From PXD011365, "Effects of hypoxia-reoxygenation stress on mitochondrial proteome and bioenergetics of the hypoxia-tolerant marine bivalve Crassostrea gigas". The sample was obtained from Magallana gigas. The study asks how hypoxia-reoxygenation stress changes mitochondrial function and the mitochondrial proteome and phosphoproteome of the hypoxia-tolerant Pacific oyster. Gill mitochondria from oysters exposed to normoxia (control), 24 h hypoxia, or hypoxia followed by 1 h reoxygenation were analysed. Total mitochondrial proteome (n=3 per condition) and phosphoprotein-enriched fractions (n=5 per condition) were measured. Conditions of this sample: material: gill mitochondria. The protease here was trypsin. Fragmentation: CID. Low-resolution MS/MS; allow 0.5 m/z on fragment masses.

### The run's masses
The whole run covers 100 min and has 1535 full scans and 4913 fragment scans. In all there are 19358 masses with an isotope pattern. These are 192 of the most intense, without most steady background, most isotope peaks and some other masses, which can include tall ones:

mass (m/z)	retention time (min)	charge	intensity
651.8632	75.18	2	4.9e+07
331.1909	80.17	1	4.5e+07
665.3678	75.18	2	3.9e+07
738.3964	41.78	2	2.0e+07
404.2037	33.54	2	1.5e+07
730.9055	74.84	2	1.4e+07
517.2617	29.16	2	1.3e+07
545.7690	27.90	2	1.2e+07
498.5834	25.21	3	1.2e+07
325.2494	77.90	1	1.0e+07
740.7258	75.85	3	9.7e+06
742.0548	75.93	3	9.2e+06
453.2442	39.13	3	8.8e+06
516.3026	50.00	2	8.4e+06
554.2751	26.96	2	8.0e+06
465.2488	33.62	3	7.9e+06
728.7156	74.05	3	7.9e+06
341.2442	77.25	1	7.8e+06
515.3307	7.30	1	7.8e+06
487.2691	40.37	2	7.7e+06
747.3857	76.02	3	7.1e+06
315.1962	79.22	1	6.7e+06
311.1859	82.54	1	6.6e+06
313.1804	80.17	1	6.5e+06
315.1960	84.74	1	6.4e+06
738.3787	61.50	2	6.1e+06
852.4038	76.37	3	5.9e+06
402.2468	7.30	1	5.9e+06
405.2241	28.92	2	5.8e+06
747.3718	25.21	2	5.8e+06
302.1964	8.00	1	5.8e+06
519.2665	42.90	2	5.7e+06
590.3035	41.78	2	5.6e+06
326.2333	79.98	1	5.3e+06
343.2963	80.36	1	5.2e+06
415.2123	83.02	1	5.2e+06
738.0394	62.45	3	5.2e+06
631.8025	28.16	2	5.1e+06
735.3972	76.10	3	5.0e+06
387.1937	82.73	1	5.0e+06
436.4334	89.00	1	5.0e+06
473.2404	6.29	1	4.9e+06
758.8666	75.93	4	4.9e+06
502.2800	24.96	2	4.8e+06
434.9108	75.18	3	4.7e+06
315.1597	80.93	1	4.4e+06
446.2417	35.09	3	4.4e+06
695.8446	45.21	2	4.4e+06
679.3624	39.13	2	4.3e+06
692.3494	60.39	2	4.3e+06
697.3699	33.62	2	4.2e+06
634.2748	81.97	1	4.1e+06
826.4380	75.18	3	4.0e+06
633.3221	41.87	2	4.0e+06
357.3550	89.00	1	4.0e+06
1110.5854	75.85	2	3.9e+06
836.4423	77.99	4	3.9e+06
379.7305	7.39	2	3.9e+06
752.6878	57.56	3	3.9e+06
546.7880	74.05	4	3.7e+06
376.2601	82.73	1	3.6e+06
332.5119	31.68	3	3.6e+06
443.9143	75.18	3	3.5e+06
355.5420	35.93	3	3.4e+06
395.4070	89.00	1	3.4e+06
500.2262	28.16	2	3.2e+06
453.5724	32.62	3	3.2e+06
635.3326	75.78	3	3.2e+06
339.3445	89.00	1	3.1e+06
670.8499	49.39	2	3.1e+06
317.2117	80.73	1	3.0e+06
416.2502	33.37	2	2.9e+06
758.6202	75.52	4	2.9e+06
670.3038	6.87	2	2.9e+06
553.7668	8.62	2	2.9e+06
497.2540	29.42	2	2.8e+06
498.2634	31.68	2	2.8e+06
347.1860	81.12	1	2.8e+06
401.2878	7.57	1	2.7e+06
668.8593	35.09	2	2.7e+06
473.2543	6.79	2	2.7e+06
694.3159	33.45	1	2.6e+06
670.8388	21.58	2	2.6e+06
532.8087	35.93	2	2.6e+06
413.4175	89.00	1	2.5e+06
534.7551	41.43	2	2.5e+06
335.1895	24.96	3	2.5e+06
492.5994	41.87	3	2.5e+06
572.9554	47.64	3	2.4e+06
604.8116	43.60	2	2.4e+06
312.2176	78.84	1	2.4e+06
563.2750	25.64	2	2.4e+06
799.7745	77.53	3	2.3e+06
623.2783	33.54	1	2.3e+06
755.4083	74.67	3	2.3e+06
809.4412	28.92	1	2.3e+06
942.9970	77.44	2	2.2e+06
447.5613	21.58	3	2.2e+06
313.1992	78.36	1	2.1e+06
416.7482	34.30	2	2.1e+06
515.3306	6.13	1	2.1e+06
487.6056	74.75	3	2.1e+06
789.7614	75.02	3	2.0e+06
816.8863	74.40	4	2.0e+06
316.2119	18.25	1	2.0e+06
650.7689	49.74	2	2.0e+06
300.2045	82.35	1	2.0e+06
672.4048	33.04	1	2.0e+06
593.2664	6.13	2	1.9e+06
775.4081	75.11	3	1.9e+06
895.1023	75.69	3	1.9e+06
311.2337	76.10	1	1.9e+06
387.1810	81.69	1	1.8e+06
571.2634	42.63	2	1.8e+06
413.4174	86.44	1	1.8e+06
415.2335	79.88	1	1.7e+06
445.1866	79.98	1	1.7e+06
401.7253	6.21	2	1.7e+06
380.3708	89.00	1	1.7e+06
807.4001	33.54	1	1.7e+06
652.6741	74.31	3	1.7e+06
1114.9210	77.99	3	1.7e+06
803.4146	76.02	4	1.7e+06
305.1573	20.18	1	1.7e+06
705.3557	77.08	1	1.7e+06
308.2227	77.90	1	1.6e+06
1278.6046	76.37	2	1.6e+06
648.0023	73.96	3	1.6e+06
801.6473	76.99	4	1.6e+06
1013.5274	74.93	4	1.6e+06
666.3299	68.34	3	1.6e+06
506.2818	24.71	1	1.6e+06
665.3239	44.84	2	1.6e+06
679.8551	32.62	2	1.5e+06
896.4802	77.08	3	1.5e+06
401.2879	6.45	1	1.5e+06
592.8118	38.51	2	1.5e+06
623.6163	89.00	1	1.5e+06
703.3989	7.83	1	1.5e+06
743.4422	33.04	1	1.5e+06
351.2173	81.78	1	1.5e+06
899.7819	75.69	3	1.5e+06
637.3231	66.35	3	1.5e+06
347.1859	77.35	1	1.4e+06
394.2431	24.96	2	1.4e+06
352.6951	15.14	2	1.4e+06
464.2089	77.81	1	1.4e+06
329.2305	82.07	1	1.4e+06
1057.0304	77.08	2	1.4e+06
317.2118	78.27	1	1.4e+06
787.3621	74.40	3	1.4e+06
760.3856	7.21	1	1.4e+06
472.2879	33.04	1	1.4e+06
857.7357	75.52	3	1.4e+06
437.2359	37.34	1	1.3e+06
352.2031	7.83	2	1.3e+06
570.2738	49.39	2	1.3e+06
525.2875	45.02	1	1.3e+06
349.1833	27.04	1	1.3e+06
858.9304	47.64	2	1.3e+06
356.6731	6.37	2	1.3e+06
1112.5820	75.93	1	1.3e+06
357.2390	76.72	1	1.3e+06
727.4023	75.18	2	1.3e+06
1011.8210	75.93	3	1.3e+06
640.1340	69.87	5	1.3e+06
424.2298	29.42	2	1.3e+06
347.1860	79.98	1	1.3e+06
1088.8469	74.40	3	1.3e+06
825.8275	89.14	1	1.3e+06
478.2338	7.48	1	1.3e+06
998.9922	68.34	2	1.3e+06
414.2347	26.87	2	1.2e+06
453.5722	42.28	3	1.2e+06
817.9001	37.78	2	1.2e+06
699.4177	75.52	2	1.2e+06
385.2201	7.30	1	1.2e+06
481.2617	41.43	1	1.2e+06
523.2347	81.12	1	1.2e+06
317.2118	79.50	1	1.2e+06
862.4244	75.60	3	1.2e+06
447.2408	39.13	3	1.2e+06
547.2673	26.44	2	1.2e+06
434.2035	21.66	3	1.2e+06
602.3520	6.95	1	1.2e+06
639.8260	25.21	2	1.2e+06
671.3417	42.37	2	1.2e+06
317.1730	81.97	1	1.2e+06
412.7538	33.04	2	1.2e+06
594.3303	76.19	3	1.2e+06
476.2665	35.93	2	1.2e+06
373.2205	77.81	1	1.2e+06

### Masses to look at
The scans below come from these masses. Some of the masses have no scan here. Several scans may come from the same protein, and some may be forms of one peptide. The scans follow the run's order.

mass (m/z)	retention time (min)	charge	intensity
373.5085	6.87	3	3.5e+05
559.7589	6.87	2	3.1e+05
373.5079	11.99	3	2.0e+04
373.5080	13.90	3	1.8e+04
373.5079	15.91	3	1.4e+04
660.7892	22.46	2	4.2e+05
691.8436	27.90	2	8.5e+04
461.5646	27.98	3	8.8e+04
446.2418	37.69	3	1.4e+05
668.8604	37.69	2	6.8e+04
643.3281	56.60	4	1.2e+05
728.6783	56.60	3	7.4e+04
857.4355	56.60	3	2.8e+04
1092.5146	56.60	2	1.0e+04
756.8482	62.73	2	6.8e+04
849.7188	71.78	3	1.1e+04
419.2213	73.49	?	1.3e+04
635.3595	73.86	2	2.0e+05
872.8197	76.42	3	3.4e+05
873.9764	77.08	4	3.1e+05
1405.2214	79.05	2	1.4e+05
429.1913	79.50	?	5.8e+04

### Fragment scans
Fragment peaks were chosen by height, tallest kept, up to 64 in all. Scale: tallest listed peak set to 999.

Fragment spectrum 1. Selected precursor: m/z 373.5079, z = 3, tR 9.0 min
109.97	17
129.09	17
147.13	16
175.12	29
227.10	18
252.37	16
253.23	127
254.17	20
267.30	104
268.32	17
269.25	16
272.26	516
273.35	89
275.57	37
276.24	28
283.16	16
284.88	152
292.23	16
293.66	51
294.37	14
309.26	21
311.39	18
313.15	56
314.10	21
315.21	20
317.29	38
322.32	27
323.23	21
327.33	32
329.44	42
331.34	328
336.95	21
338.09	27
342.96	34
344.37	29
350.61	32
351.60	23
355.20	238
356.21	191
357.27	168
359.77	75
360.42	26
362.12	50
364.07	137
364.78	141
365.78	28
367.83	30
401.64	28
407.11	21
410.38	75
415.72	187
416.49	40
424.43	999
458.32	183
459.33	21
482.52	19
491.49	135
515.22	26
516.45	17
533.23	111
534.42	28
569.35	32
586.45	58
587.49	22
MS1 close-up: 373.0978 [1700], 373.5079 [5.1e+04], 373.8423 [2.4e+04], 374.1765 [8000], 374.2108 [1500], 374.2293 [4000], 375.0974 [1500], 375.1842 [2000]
What it could be:
* HGNSHQGEPR: confident
Source protein: Keratin, type I cytoskeletal 10 (KRT10, P13645, Homo sapiens) (or a close relative), a common contaminant
Fragment ions: 175.12 y1+; 267.30 b5++; 272.26 y2+; 284.88 y5-H2O++; 309.26 b3+; 331.34 b6++; 424.43 b8++; 458.32 y4+; 459.33 y4+ M+1; 491.49 y9++; 533.23 b5+; 534.42 b5+ M+1; 586.45 y5+; 587.49 y5+ M+1

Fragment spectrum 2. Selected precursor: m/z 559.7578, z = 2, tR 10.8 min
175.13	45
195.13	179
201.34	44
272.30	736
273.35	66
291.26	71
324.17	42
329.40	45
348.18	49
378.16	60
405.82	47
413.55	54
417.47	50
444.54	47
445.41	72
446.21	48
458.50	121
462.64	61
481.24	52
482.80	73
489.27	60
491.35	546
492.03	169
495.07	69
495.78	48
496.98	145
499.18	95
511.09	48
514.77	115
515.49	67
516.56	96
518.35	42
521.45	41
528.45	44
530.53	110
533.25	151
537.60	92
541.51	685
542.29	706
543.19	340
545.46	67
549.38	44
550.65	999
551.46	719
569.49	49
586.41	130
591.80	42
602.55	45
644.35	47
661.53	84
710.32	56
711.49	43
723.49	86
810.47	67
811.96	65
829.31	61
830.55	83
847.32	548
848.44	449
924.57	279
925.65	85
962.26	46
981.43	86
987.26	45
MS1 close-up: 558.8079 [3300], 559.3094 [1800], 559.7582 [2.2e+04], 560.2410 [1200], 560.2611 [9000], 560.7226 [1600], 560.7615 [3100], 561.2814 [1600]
The same neutral mass as scan 1, in a different charge state, but 2 min later. The peaks in common include scan 1's b5+, y1+, y2+, y4+, y5+ and y9++.
What it could be:
* HGNSHQGEPR: confident
Source protein: Keratin, type I cytoskeletal 10 (KRT10, P13645, Homo sapiens) (or a close relative), a common contaminant
Fragment ions: 175.13 y1+; 195.13 b2+; 272.30 y2+; 291.26 b3-H2O+; 378.16 b4-H2O+; 405.82 y7++; 458.50 y4+; 491.35 y9++; 533.25 b5+; 550.65 prec-H2O++; 586.41 y5+; 644.35 b6-NH3+; 661.53 b6+; 723.49 y6+; 810.47 y7+; 829.31 b8-H2O+; 830.55 b8-NH3+; 847.32 b8+; 924.57 y8+; 925.65 y8+ M+1; 981.43 y9+

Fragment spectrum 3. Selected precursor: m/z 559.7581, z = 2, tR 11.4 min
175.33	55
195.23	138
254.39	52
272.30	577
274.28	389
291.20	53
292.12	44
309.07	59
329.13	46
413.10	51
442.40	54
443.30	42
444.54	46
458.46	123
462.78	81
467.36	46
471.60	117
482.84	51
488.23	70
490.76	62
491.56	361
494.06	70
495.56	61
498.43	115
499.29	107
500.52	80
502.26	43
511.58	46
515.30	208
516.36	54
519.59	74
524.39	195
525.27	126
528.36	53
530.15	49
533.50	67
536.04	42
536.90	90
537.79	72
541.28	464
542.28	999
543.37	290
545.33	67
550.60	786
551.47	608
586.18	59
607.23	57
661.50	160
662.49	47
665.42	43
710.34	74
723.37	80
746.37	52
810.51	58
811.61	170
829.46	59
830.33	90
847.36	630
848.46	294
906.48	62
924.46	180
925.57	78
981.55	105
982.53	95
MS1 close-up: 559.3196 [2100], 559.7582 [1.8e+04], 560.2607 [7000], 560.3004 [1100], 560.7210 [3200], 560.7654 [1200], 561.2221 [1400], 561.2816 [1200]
The same neutral mass as scan 1, in a different charge state, but 2 min later. Recurring here: scan 1's b5+, y1+, y2+, y4+ and y9++.
What it could be:
* HGNSHQGEPR: confident
Source protein: Keratin, type I cytoskeletal 10 (KRT10, P13645, Homo sapiens) (or a close relative), a common contaminant
Fragment ions: 175.33 y1+; 195.23 b2+; 272.30 y2+; 291.20 b3-H2O+; 458.46 y4+; 462.78 y8++; 491.56 y9++; 515.30 b5-H2O+; 533.50 b5+; 550.60 prec-H2O++; 661.50 b6+; 662.49 b6+ M+1; 723.37 y6+; 810.51 y7+; 829.46 b8-H2O+; 830.33 b8-NH3+; 847.36 b8+; 848.46 b8+ M+1; 906.48 y8-H2O+; 924.46 y8+; 925.57 y8+ M+1; 981.55 y9+

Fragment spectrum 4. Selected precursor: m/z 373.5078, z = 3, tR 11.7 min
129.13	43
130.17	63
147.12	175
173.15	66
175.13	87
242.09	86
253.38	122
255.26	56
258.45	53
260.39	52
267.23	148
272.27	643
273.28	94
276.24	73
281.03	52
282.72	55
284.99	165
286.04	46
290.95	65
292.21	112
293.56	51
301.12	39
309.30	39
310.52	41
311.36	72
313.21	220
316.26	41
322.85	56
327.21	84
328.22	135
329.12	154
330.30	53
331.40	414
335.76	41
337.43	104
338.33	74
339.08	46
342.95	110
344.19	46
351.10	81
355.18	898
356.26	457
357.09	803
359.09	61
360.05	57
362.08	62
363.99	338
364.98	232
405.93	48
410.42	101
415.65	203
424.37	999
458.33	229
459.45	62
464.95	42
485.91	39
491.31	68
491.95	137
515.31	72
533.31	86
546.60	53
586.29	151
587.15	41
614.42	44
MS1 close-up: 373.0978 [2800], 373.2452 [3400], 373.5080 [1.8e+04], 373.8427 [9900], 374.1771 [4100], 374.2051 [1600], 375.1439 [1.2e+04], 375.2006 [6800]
Same neutral mass as scan 3, at another charge and at about the same time. The peaks in common include that scan's b5+, y1+, y2+, y4+ and y9++.
What it could be:
* HGNSHQGEPR: probable
Source protein: Keratin, type I cytoskeletal 10 (KRT10, P13645, Homo sapiens) (or a close relative), a common contaminant
Fragment ions: 175.13 y1+; 242.09 y6+++; 267.23 b5++; 272.27 y2+; 292.21 b3-NH3+; 331.40 b6++; 424.37 b8++; 458.33 y4+; 459.45 y4+ M+1; 491.31 y9++; 533.31 b5+; 586.29 y5+; 587.15 y5+ M+1

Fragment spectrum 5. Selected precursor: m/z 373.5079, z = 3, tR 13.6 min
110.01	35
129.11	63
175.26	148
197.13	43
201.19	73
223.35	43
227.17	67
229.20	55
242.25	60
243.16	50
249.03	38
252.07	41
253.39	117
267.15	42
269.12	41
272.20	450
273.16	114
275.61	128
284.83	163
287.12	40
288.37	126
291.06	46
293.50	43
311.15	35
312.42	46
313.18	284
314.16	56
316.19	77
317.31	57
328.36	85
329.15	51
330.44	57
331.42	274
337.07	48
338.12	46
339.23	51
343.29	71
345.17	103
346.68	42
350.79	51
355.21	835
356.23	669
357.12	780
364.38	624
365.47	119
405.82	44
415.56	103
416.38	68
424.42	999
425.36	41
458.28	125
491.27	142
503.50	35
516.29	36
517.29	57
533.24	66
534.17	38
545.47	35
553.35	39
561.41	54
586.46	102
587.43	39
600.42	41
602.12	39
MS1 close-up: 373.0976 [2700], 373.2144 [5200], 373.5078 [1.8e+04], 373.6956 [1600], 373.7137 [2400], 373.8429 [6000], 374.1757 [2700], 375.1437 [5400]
The same precursor as scan 1, but 5 min later. The peaks in common include scan 1's b5+, b6++, b8++, y1+, y2+, y4+, y5+ and y9++.
What it could be:
* HGNSHQGEPR: probable
Source protein: Keratin, type I cytoskeletal 10 (KRT10, P13645, Homo sapiens) (or a close relative), a common contaminant
Fragment ions: 175.26 y1+; 272.20 y2+; 284.83 y5-H2O++; 331.42 b6++; 424.42 b8++; 458.28 y4+; 491.27 y9++; 533.24 b5+; 586.46 y5+; 587.43 y5+ M+1

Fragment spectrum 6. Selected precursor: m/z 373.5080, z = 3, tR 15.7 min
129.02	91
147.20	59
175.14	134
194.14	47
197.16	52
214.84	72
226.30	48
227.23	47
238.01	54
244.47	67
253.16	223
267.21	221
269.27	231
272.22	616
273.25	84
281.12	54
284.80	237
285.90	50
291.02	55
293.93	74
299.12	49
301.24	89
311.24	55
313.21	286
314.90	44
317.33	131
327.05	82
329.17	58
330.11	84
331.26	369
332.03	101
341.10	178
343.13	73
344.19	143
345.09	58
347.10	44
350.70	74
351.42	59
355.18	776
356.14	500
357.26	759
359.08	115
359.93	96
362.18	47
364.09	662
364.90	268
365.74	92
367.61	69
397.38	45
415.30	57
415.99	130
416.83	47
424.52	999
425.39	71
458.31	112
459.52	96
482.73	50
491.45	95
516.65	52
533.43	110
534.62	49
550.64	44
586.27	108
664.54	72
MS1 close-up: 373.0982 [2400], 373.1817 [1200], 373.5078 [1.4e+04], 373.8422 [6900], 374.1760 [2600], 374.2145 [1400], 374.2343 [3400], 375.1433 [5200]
Same precursor as scan 1, but 7 min later. Recurring here: scan 1's b5++, b6++, b8++, y1+, y2+, y4+, y5+ and y9++.
What it could be:
* HGNSHQGEPR: likely
Source protein: Keratin, type I cytoskeletal 10 (KRT10, P13645, Homo sapiens) (or a close relative), a common contaminant, if the peptide is right
Fragment ions: 175.14 y1+; 267.21 b5++; 272.22 y2+; 284.80 y5-H2O++; 331.26 b6++; 362.18 y6++; 424.52 b8++; 458.31 y4+; 491.45 y9++; 586.27 y5+

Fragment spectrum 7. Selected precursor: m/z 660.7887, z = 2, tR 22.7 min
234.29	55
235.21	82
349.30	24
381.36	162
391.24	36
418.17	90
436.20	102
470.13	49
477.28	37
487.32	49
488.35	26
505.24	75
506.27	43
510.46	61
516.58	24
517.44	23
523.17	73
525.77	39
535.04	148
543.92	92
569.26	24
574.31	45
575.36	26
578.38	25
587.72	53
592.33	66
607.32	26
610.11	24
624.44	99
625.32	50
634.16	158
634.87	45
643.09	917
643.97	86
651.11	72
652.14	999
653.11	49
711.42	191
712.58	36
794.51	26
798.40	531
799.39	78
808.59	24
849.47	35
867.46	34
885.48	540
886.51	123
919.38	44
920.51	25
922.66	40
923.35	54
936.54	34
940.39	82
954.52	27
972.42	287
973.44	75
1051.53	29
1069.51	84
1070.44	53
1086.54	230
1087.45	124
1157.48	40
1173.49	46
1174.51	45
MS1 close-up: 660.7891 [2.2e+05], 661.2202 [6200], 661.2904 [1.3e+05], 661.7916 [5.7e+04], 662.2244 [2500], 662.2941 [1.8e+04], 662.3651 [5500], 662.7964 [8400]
What it could be:
* FSNSSSSNEFSK: confident
Source protein: Filaggrin-2 (FLG2, Q5D862, Homo sapiens), a common contaminant
Fragment ions: 234.29 y2+; 235.21 b2+; 349.30 b3+; 381.36 y3+; 418.17 b4-H2O+; 436.20 b4+; 505.24 b5-H2O+; 523.17 b5+; 543.92 y10++; 592.33 b6-H2O+; 607.32 y5-NH3+; 624.44 y5+; 625.32 y5+ M+1; 652.14 prec-H2O++; 711.42 y6+; 712.58 y6+ M+1; 798.40 y7+; 799.39 y7+ M+1; 867.46 y8-H2O+; 885.48 y8+; 886.51 y8+ M+1; 923.35 b9-NH3+; 940.39 b9+; 954.52 y9-H2O+; 972.42 y9+; 973.44 y9+ M+1; 1069.51 b10-H2O+ or y10-NH3+; 1086.54 y10+; 1157.48 b11-NH3+; 1173.49 y11+; 1174.51 b11+

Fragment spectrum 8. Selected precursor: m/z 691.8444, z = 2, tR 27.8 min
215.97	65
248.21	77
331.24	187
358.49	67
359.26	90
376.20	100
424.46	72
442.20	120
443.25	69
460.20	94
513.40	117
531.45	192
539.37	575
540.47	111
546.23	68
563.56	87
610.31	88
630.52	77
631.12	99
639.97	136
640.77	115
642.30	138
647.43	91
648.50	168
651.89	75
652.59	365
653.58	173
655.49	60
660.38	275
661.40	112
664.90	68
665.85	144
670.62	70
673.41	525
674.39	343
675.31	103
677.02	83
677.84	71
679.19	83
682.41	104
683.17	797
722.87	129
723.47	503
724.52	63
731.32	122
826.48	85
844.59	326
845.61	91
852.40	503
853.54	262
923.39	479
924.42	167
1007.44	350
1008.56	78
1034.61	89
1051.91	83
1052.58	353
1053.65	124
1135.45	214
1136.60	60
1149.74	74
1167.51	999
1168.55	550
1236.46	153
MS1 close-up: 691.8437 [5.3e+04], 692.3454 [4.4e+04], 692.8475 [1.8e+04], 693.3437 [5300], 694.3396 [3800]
What it could be:
* SKDEAEALYQTK: confident
Fragment ions: 215.97 b2+; 248.21 y2+; 331.24 b3+; 359.26 y3-NH3+; 376.20 y3+; 442.20 b4-H2O+; 460.20 b4+; 513.40 b5-H2O+; 531.45 b5+; 539.37 y4+; 540.47 y4+ M+1; 642.30 b6-H2O+; 648.50 y11++; 652.59 y5+; 653.58 y5+ M+1; 660.38 b6+; 661.40 b6+ M+1; 683.17 prec-H2O++; 723.47 y6+; 724.52 y6+ M+1; 731.32 b7+; 826.48 b8-H2O+; 844.59 b8+; 845.61 b8+ M+1; 852.40 y7+; 853.54 y7+ M+1; 923.39 y8+; 924.42 y8+ M+1; 1007.44 b9+; 1008.56 b9+ M+1; 1034.61 y9-H2O+; 1052.58 y9+; 1053.65 y9+ M+1; 1135.45 b10+; 1136.60 b10+ M+1; 1149.74 y10-H2O+; 1167.51 y10+; 1168.55 y10+ M+1; 1236.46 b11+

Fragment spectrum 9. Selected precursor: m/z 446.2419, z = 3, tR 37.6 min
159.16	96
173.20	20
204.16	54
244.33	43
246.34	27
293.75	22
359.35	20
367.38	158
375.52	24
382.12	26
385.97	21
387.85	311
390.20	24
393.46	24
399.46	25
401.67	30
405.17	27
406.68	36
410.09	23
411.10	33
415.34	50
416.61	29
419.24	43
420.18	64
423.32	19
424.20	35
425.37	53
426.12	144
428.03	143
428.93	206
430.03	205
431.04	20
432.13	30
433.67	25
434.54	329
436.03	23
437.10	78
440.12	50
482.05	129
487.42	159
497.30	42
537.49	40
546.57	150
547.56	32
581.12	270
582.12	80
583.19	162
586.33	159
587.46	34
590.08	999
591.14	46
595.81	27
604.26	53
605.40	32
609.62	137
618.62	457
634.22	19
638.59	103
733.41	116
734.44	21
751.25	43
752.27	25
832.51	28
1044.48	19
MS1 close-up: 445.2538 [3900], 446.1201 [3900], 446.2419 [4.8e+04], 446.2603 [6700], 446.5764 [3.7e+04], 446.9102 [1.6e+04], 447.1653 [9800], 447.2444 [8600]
What it could be:
* TGSENDFVVLKK: confident
Fragment ions: 159.16 b2+; 367.38 y6++ or b7-H2O++; 426.12 b8++; 482.05 y8++; 487.42 y4+; 546.57 y9++; 581.12 y10-H2O++ or y10-NH3++; 586.33 y5+; 587.46 y5+ M+1; 590.08 y10++; 595.81 b11++; 604.26 b6+; 609.62 y11-H2O++ or y11-NH3++; 618.62 y11++; 733.41 y6+; 734.44 y6+ M+1; 751.25 b7+; 752.27 b7+ M+1

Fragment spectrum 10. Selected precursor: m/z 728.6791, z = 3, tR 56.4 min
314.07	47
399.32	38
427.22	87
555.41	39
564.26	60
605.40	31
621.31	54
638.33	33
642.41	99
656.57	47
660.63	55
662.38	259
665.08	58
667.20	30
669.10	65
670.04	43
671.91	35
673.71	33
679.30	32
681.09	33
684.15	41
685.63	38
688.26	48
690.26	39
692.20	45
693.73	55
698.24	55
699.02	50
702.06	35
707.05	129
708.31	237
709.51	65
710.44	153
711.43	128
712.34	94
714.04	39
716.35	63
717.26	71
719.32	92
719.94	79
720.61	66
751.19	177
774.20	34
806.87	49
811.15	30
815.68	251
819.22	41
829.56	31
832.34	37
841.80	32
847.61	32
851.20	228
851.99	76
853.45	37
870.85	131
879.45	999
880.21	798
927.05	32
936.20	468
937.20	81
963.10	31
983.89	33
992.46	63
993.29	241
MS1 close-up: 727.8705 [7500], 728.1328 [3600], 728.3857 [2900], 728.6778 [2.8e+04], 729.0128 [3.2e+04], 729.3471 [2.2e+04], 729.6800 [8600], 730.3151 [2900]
What it could be:
* AELLGAEYQM(ox)HTVSNYWR: confident
Source protein: Short-chain collagen C4 (A0A8W8IHH6, Magallana gigas)
Fragment ions: 314.07 b3+; 427.22 b4+; 555.41 b6+; 605.40 y9++; 638.33 y4+; 662.38 y16+++; 708.31 y5-NH3+; 751.19 y11++; 815.68 y12++; 851.20 y13++; 870.85 y14-NH3++ or y14-H2O++; 879.45 y14++; 936.20 y15++; 992.46 y16++

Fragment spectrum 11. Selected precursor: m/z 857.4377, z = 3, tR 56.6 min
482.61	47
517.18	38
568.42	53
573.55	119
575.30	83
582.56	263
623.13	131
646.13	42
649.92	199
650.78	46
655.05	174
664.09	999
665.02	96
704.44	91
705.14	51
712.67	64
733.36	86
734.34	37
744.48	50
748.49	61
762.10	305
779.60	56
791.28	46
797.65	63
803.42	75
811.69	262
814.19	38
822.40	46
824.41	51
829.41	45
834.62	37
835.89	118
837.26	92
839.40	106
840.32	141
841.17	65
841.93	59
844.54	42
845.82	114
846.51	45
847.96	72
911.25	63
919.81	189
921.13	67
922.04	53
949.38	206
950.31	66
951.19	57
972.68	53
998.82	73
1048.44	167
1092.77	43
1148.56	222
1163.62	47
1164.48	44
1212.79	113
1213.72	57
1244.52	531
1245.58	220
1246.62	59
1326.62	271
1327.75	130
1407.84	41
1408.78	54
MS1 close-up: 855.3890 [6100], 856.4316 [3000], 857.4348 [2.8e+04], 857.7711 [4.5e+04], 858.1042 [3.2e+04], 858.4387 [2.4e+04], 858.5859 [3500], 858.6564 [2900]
What it could be:
* SETGPRPHTSLYPVVSEGTWLEK: probable
Source protein: Cytochrome c oxidase subunit 5A, mitochondrial (CGI_10015197, K1PVD7, Magallana gigas)
Fragment ions: 575.30 y4+; 582.56 b11++; 623.13 y11++; 664.09 b12++; 704.44 y12++; 733.36 y6+; 734.34 y6+ M+1; 762.10 b14++; 811.69 b15++; 845.82 b16-H2O++ or y15-H2O++; 919.81 b17++; 949.38 y8+; 950.31 y8+ M+1; 1048.44 y9+; 1148.56 b21++; 1163.62 b11+; 1212.79 b22++; 1244.52 y11+; 1245.58 y11+ M+1; 1326.62 b12+; 1327.75 b12+ M+1

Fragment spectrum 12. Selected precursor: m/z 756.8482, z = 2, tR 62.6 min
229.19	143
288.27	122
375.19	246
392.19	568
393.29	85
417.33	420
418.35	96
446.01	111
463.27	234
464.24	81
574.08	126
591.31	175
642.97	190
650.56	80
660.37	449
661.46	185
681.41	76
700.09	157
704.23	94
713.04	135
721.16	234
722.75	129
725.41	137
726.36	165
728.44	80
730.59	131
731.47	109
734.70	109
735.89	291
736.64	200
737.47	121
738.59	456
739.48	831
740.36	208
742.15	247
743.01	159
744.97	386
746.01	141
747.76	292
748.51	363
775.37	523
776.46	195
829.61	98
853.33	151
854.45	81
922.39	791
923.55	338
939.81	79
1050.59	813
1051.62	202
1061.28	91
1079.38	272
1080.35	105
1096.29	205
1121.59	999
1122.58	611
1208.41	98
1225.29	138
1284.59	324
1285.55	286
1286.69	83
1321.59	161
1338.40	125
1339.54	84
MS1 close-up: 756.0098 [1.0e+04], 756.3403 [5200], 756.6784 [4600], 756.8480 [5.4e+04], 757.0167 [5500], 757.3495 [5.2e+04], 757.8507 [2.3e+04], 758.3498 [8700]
What it could be:
* NNYAQFDGWELR: confident
Source protein: Cytochrome c oxidase subunit 5A, mitochondrial (CGI_10015197, K1PVD7, Magallana gigas)
Fragment ions: 229.19 b2+; 288.27 y2+; 375.19 b3-NH3+; 392.19 b3+; 393.29 b3+ M+1; 417.33 y3+; 418.35 y3+ M+1; 463.27 b4+; 464.24 b4+ M+1; 591.31 b5+; 642.97 y10++; 660.37 y5+; 661.46 y5+ M+1; 700.09 y11++; 747.76 prec-H2O++; 775.37 y6+; 776.46 y6+ M+1; 853.33 b7+; 854.45 b7+ M+1; 922.39 y7+; 923.55 y7+ M+1; 1050.59 y8+; 1051.62 y8+ M+1; 1079.38 b9-NH3+; 1080.35 b9-NH3+ M+1; 1121.59 y9+; 1122.58 y9+ M+1; 1208.41 b10-NH3+; 1284.59 y10+; 1285.55 y10+ M+1; 1321.59 b11-NH3+

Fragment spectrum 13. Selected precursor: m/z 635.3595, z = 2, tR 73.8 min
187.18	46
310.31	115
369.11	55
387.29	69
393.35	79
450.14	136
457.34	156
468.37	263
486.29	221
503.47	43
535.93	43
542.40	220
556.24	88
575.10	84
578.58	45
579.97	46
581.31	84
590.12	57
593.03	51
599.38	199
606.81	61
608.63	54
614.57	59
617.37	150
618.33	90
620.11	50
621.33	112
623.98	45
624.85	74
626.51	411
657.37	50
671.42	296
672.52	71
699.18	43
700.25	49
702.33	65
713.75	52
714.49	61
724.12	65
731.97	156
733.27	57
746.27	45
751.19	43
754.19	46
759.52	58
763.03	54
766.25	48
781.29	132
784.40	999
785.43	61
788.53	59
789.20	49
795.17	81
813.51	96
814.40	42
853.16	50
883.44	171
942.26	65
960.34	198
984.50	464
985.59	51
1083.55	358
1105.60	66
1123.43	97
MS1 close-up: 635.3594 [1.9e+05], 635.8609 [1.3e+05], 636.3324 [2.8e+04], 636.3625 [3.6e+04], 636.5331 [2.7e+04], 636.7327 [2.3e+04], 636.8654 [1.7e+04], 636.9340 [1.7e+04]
What it could be:
* SVVTVIDVFYK: confident
Source protein: Filaggrin-2 (FLG2, Q5D862, Homo sapiens), a common contaminant
Fragment ions: 187.18 b2+; 310.31 y2+; 369.11 b4-H2O+; 387.29 b4+; 457.34 y3+; 468.37 b5-H2O+; 486.29 b5+; 542.40 y9++; 556.24 y4+; 581.31 b6-H2O+; 599.38 b6+; 626.51 prec-H2O++; 671.42 y5+; 672.52 y5+ M+1; 714.49 b7+; 766.25 y6-H2O+; 784.40 y6+; 813.51 b8+; 814.40 b8+ M+1; 883.44 y7+; 960.34 b9+; 984.50 y8+; 985.59 y8+ M+1; 1083.55 y9+; 1105.60 b10-H2O+; 1123.43 b10+

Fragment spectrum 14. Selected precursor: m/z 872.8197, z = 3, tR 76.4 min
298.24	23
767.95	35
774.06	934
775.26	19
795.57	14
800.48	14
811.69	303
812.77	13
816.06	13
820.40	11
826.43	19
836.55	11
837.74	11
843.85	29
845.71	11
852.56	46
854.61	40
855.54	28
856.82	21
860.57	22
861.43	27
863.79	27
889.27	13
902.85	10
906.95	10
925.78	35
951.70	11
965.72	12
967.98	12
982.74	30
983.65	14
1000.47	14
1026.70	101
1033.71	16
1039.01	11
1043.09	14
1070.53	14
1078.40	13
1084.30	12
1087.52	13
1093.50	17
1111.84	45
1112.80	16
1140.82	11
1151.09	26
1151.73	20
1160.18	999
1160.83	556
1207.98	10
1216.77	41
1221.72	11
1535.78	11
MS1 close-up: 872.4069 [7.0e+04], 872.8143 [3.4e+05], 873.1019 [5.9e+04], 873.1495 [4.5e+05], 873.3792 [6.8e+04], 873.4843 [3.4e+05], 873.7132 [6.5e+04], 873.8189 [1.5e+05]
What it could be:
* SPIPGLSDAQDTDLQLLGHLLLTAK: confident
Source protein: HIT domain-containing protein (A0A8W8JQZ2, Magallana gigas)
Fragment ions: 298.24 b3+; 774.06 y22+++; 811.69 y23+++; 843.85 y24+++; 852.56 y8+; 925.78 y17++; 1026.70 y19++; 1111.84 y21++; 1151.09 y22-H2O++; 1160.18 y22++; 1216.77 y23++

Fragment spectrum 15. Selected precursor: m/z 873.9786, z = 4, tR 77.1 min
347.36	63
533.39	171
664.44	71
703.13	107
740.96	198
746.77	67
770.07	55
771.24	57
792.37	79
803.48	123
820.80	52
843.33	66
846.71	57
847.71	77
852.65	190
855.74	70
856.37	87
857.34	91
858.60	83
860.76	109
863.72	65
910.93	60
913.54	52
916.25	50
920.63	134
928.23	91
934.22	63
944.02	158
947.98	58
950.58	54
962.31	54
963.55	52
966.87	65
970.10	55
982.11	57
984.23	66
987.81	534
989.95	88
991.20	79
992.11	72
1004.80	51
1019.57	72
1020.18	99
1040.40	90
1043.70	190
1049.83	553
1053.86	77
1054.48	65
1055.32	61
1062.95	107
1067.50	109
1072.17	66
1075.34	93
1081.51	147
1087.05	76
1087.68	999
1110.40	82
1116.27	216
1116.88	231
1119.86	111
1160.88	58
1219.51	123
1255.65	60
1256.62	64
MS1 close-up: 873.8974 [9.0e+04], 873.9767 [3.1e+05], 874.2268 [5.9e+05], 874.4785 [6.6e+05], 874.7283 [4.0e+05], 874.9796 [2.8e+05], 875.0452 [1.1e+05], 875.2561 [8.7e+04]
What it could be:
* VIAPPERKYSVWIGGSILASLSTFQQMWISK: confident
Source protein: Actin (O17320, Magallana gigas)
Fragment ions: 347.36 y3+; 533.39 y4+; 664.44 y5+; 792.37 y6+; 858.60 b24+++; 920.63 y7+ or y16++; 944.02 b26+++; 984.23 b18++; 987.81 b27+++; 1019.57 b19++; 1049.83 b28+++; 1067.50 y8+; 1087.68 b29+++; 1119.86 b21++; 1255.65 y10+

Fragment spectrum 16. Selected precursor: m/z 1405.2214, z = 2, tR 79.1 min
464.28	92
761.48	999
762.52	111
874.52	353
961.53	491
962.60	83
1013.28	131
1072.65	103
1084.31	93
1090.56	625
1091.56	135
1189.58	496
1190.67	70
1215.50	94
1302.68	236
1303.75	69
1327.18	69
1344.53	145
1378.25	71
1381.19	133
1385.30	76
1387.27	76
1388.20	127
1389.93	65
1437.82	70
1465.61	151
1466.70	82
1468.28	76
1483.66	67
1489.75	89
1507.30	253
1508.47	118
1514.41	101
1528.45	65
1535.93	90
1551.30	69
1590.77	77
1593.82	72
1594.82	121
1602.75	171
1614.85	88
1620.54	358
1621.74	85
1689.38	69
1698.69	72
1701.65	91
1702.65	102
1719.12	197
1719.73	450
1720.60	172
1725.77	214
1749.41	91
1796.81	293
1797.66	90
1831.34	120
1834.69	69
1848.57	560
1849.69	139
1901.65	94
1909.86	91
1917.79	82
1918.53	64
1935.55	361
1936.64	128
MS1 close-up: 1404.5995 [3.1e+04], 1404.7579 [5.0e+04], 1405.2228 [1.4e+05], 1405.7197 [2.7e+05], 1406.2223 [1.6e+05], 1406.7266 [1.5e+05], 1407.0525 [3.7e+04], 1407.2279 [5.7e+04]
What it could be:
* VDVDENVEIAMEYLVESLPTVIGFK: confident
Source protein: Uncharacterized protein (CGI_10010194, K1QSA3, Magallana gigas)
Fragment ions: 464.28 y4+; 761.48 y7+; 762.52 y7+ M+1; 874.52 y8+; 961.53 y9+; 962.60 y9+ M+1; 1013.28 b9+; 1072.65 y10-H2O+; 1084.31 b10+; 1090.56 y10+; 1091.56 y10+ M+1; 1189.58 y11+; 1190.67 y11+ M+1; 1215.50 b11+; 1302.68 y12+; 1303.75 y12+ M+1; 1344.53 b12+; 1465.61 y13+; 1466.70 y13+ M+1; 1489.75 b13-H2O+; 1594.82 y14+; 1602.75 b14-H2O+; 1620.54 b14+; 1701.65 b15-H2O+; 1719.73 b15+; 1720.60 b15+ M+1; 1725.77 y15+; 1796.81 y16+; 1797.66 y16+ M+1; 1848.57 b16+; 1849.69 b16+ M+1; 1909.86 y17+; 1917.79 b17-H2O+; 1935.55 b17+; 1936.64 b17+ M+1

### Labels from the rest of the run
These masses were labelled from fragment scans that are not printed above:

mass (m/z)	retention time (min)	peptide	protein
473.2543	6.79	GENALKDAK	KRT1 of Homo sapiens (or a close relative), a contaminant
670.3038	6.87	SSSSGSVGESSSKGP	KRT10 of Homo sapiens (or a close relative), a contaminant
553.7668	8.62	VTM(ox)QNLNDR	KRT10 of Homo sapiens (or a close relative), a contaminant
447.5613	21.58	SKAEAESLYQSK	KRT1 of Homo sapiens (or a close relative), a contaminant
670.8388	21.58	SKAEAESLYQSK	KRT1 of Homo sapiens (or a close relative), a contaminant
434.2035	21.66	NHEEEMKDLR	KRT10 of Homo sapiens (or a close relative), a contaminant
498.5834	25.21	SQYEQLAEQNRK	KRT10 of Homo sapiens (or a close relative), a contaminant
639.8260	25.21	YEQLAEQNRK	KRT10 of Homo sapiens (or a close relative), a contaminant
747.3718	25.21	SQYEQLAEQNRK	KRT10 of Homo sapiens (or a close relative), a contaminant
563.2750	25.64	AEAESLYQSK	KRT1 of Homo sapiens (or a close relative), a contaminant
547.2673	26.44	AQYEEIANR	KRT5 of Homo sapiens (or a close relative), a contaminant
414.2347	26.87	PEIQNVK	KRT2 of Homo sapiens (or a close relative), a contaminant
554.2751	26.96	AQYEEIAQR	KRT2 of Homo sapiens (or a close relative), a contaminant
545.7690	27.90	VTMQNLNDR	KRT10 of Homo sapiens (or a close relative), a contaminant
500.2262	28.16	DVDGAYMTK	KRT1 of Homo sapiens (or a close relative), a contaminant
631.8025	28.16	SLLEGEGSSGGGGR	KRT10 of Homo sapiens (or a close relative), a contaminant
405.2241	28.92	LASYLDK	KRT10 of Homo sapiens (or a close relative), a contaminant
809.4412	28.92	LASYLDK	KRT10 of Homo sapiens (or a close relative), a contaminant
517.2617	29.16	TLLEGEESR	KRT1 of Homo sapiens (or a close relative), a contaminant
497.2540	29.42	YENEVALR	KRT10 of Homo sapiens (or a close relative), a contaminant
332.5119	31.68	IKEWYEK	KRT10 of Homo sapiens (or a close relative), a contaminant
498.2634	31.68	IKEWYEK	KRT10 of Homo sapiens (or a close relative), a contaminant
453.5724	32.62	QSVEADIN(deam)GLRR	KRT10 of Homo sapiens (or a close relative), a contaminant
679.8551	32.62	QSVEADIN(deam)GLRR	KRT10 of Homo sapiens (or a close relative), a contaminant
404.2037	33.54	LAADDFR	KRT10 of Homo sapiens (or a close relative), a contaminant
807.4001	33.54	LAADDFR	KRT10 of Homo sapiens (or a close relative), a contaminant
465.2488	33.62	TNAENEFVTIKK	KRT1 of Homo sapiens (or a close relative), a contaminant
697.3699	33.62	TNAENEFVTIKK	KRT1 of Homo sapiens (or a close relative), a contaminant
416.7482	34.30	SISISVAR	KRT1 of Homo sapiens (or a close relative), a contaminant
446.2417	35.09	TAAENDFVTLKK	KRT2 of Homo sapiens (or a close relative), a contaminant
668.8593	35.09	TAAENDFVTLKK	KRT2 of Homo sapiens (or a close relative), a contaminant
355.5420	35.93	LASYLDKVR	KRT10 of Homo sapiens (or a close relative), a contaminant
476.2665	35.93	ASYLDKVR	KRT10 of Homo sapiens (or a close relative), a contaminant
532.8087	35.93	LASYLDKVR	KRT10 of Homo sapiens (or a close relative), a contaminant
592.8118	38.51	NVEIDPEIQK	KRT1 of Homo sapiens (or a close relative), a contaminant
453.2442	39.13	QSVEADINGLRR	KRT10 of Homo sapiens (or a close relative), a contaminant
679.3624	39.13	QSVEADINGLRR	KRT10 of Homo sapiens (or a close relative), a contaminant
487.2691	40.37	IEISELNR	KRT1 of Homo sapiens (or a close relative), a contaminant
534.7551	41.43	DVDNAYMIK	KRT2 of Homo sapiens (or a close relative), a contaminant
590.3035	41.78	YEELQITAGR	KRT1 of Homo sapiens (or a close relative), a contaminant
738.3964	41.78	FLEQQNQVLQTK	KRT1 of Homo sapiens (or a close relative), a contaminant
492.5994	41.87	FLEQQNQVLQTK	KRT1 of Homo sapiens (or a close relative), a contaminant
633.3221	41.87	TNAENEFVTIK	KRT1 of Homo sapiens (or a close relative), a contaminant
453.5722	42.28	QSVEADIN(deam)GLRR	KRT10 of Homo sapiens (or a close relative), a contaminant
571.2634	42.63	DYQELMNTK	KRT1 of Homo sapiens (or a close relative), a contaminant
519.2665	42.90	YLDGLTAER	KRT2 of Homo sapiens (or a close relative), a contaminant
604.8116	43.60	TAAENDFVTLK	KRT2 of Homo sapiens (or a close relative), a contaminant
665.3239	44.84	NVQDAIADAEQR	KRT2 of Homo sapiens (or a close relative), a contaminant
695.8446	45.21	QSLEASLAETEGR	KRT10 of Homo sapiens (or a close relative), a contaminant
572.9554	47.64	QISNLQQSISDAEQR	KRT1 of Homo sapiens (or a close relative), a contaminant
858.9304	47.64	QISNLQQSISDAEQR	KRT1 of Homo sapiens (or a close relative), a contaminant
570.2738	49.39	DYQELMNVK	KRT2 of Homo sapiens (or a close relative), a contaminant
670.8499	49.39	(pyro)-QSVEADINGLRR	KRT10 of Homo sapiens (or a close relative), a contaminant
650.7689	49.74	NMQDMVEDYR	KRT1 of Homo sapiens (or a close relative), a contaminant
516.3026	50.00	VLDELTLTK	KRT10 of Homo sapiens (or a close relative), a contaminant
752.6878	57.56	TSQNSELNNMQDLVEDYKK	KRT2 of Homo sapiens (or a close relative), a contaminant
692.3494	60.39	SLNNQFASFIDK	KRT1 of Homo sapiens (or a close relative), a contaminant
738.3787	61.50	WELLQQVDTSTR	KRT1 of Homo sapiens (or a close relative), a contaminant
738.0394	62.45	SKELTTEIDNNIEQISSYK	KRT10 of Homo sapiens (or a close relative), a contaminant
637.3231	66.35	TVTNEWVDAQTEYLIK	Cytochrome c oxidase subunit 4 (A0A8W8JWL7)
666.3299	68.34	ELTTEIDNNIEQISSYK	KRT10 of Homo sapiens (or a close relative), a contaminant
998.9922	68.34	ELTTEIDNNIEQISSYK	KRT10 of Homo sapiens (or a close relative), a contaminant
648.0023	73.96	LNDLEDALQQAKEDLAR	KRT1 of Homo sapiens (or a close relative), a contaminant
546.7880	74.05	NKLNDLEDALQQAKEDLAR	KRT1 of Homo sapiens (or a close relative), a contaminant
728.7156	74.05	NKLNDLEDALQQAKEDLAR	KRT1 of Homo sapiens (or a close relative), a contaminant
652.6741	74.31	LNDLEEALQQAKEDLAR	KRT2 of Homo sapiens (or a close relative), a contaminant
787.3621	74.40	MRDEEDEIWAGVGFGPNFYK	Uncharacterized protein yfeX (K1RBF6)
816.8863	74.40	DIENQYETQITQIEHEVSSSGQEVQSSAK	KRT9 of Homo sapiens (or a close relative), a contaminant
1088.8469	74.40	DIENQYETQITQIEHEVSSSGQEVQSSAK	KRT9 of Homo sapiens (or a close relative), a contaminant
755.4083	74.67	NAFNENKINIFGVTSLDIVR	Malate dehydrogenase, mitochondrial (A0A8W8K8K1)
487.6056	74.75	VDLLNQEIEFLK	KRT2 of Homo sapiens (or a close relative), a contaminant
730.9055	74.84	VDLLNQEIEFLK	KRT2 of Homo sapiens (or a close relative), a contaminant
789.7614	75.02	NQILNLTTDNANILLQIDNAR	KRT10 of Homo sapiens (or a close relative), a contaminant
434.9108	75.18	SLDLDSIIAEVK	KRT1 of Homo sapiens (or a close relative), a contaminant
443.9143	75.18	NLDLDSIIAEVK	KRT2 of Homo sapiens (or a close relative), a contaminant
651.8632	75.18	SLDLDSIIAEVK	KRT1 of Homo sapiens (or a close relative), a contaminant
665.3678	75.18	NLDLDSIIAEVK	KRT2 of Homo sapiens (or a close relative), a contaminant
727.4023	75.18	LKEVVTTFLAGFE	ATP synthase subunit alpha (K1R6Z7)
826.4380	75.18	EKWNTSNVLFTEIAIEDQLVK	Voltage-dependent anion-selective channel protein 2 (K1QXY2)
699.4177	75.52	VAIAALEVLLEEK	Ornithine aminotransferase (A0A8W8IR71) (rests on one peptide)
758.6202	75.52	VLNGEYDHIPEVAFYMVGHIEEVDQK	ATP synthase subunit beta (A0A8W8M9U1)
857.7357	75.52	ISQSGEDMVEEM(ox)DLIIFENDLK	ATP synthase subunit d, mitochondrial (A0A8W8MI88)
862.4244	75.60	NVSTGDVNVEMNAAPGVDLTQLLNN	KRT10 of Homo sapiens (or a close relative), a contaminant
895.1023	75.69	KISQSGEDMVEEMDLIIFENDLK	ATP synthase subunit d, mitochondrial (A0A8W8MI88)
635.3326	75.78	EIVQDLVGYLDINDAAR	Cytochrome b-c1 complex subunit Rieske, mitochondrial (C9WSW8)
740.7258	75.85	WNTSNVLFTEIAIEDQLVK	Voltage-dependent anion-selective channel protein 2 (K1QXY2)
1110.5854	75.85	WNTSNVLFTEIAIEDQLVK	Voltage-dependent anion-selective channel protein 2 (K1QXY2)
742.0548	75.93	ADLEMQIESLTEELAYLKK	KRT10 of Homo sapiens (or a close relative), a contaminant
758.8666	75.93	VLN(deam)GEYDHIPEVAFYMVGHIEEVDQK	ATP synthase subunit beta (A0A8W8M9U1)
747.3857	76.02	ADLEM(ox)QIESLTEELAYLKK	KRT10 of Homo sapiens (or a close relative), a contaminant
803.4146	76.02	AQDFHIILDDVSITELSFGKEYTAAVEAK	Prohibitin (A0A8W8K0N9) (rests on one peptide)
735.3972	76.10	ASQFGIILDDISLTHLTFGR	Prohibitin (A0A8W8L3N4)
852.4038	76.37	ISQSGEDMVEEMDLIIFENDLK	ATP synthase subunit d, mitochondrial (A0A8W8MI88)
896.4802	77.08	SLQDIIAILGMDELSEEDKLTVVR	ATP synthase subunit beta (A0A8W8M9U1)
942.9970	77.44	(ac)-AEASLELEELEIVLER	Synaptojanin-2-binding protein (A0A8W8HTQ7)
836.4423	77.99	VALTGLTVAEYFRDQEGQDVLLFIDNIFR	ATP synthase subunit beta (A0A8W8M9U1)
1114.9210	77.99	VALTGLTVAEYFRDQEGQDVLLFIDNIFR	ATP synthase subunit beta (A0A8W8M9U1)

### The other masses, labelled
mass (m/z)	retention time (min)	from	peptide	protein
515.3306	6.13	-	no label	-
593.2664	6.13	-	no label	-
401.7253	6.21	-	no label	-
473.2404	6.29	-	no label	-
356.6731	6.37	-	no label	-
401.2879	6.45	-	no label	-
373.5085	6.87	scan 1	HGNSHQGEPR	KRT10 of Homo sapiens (or a close relative), a contaminant
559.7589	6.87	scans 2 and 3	HGNSHQGEPR	KRT10 of Homo sapiens (or a close relative), a contaminant
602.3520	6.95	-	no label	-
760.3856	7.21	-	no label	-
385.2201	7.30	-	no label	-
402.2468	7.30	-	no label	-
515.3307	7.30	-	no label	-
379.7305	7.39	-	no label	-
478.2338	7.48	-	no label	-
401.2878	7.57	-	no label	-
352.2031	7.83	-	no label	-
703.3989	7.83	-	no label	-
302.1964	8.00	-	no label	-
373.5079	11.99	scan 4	HGNSHQGEPR	KRT10 of Homo sapiens (or a close relative), a contaminant
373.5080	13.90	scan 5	HGNSHQGEPR	KRT10 of Homo sapiens (or a close relative), a contaminant
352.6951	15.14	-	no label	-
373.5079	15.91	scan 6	HGNSHQGEPR (uncertain)	KRT10 of Homo sapiens (or a close relative), a contaminant, if the peptide is right
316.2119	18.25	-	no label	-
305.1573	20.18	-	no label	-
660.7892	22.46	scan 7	FSNSSSSNEFSK	FLG2 of Homo sapiens, a contaminant
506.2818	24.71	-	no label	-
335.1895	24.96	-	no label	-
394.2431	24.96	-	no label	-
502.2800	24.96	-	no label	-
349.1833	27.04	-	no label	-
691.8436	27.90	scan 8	SKDEAEALYQTK	-
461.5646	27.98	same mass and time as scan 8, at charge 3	SKDEAEALYQTK	-
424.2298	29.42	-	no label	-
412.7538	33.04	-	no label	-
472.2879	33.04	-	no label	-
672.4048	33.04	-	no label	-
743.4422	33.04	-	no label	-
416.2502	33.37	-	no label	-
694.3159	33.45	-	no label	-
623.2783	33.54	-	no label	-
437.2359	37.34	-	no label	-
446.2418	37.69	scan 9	TGSENDFVVLKK	-
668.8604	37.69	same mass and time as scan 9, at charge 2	TGSENDFVVLKK	-
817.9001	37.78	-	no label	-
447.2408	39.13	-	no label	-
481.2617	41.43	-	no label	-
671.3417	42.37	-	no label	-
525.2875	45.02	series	probably a PEG-type polymer or detergent, in a series 44.026 Da apart in neutral mass	-
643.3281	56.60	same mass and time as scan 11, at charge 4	SETGPRPHTSLYPVVSEGTWLEK	Cytochrome c oxidase subunit 5A, mitochondrial (K1PVD7)
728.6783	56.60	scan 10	AELLGAEYQM(ox)HTVSNYWR	Short-chain collagen C4 (A0A8W8IHH6)
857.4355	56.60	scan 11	SETGPRPHTSLYPVVSEGTWLEK	Cytochrome c oxidase subunit 5A, mitochondrial (K1PVD7)
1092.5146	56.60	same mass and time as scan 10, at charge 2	AELLGAEYQM(ox)HTVSNYWR	Short-chain collagen C4 (A0A8W8IHH6)
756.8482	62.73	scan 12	NNYAQFDGWELR	Cytochrome c oxidase subunit 5A, mitochondrial (K1PVD7)
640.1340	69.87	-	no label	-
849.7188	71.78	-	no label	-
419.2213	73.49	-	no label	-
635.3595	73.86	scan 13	SVVTVIDVFYK	FLG2 of Homo sapiens, a contaminant
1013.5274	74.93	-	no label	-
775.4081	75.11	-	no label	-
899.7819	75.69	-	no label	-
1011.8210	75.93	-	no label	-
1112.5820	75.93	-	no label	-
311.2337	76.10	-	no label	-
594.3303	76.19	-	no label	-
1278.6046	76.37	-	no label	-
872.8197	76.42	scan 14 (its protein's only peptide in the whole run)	SPIPGLSDAQDTDLQLLGHLLLTAK	HIT domain-containing protein (A0A8W8JQZ2) (rests on one peptide)
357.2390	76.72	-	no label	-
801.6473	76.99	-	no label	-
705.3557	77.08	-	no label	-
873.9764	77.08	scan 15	VIAPPERKYSVWIGGSILASLSTFQQMWISK	Actin (O17320)
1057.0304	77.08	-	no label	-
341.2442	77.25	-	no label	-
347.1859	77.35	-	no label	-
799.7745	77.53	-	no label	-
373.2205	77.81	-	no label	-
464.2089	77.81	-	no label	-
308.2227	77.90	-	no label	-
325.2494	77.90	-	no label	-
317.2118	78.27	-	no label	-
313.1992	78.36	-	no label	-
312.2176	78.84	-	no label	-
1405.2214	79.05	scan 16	VDVDENVEIAMEYLVESLPTVIGFK	Uncharacterized protein (K1QSA3)
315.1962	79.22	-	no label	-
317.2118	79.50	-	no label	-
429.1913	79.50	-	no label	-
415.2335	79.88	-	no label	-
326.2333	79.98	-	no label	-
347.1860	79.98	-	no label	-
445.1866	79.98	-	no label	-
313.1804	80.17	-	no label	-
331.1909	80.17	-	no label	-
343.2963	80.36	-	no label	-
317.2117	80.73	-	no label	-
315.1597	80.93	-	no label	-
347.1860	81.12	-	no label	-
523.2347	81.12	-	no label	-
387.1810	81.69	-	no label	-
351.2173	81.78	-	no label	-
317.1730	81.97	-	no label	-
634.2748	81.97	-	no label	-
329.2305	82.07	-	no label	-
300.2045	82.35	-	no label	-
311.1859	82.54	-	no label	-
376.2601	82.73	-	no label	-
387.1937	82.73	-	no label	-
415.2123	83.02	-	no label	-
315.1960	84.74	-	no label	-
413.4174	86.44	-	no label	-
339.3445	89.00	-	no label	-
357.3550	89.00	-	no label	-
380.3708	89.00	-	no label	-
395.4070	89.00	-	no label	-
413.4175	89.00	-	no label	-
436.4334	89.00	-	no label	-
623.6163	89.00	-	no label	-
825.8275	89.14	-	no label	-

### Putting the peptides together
- Scans 7 and 13: 2 peptides of Filaggrin-2 (FLG2, Q5D862, Homo sapiens), a common contaminant. These scans cover residues 7-17 and 404-415 of its 2391 residues.
- Scans 11 and 12: 2 peptides of Cytochrome c oxidase subunit 5A, mitochondrial (CGI_10015197, K1PVD7, Magallana gigas). These scans cover residues 37-71 of its 161 residues.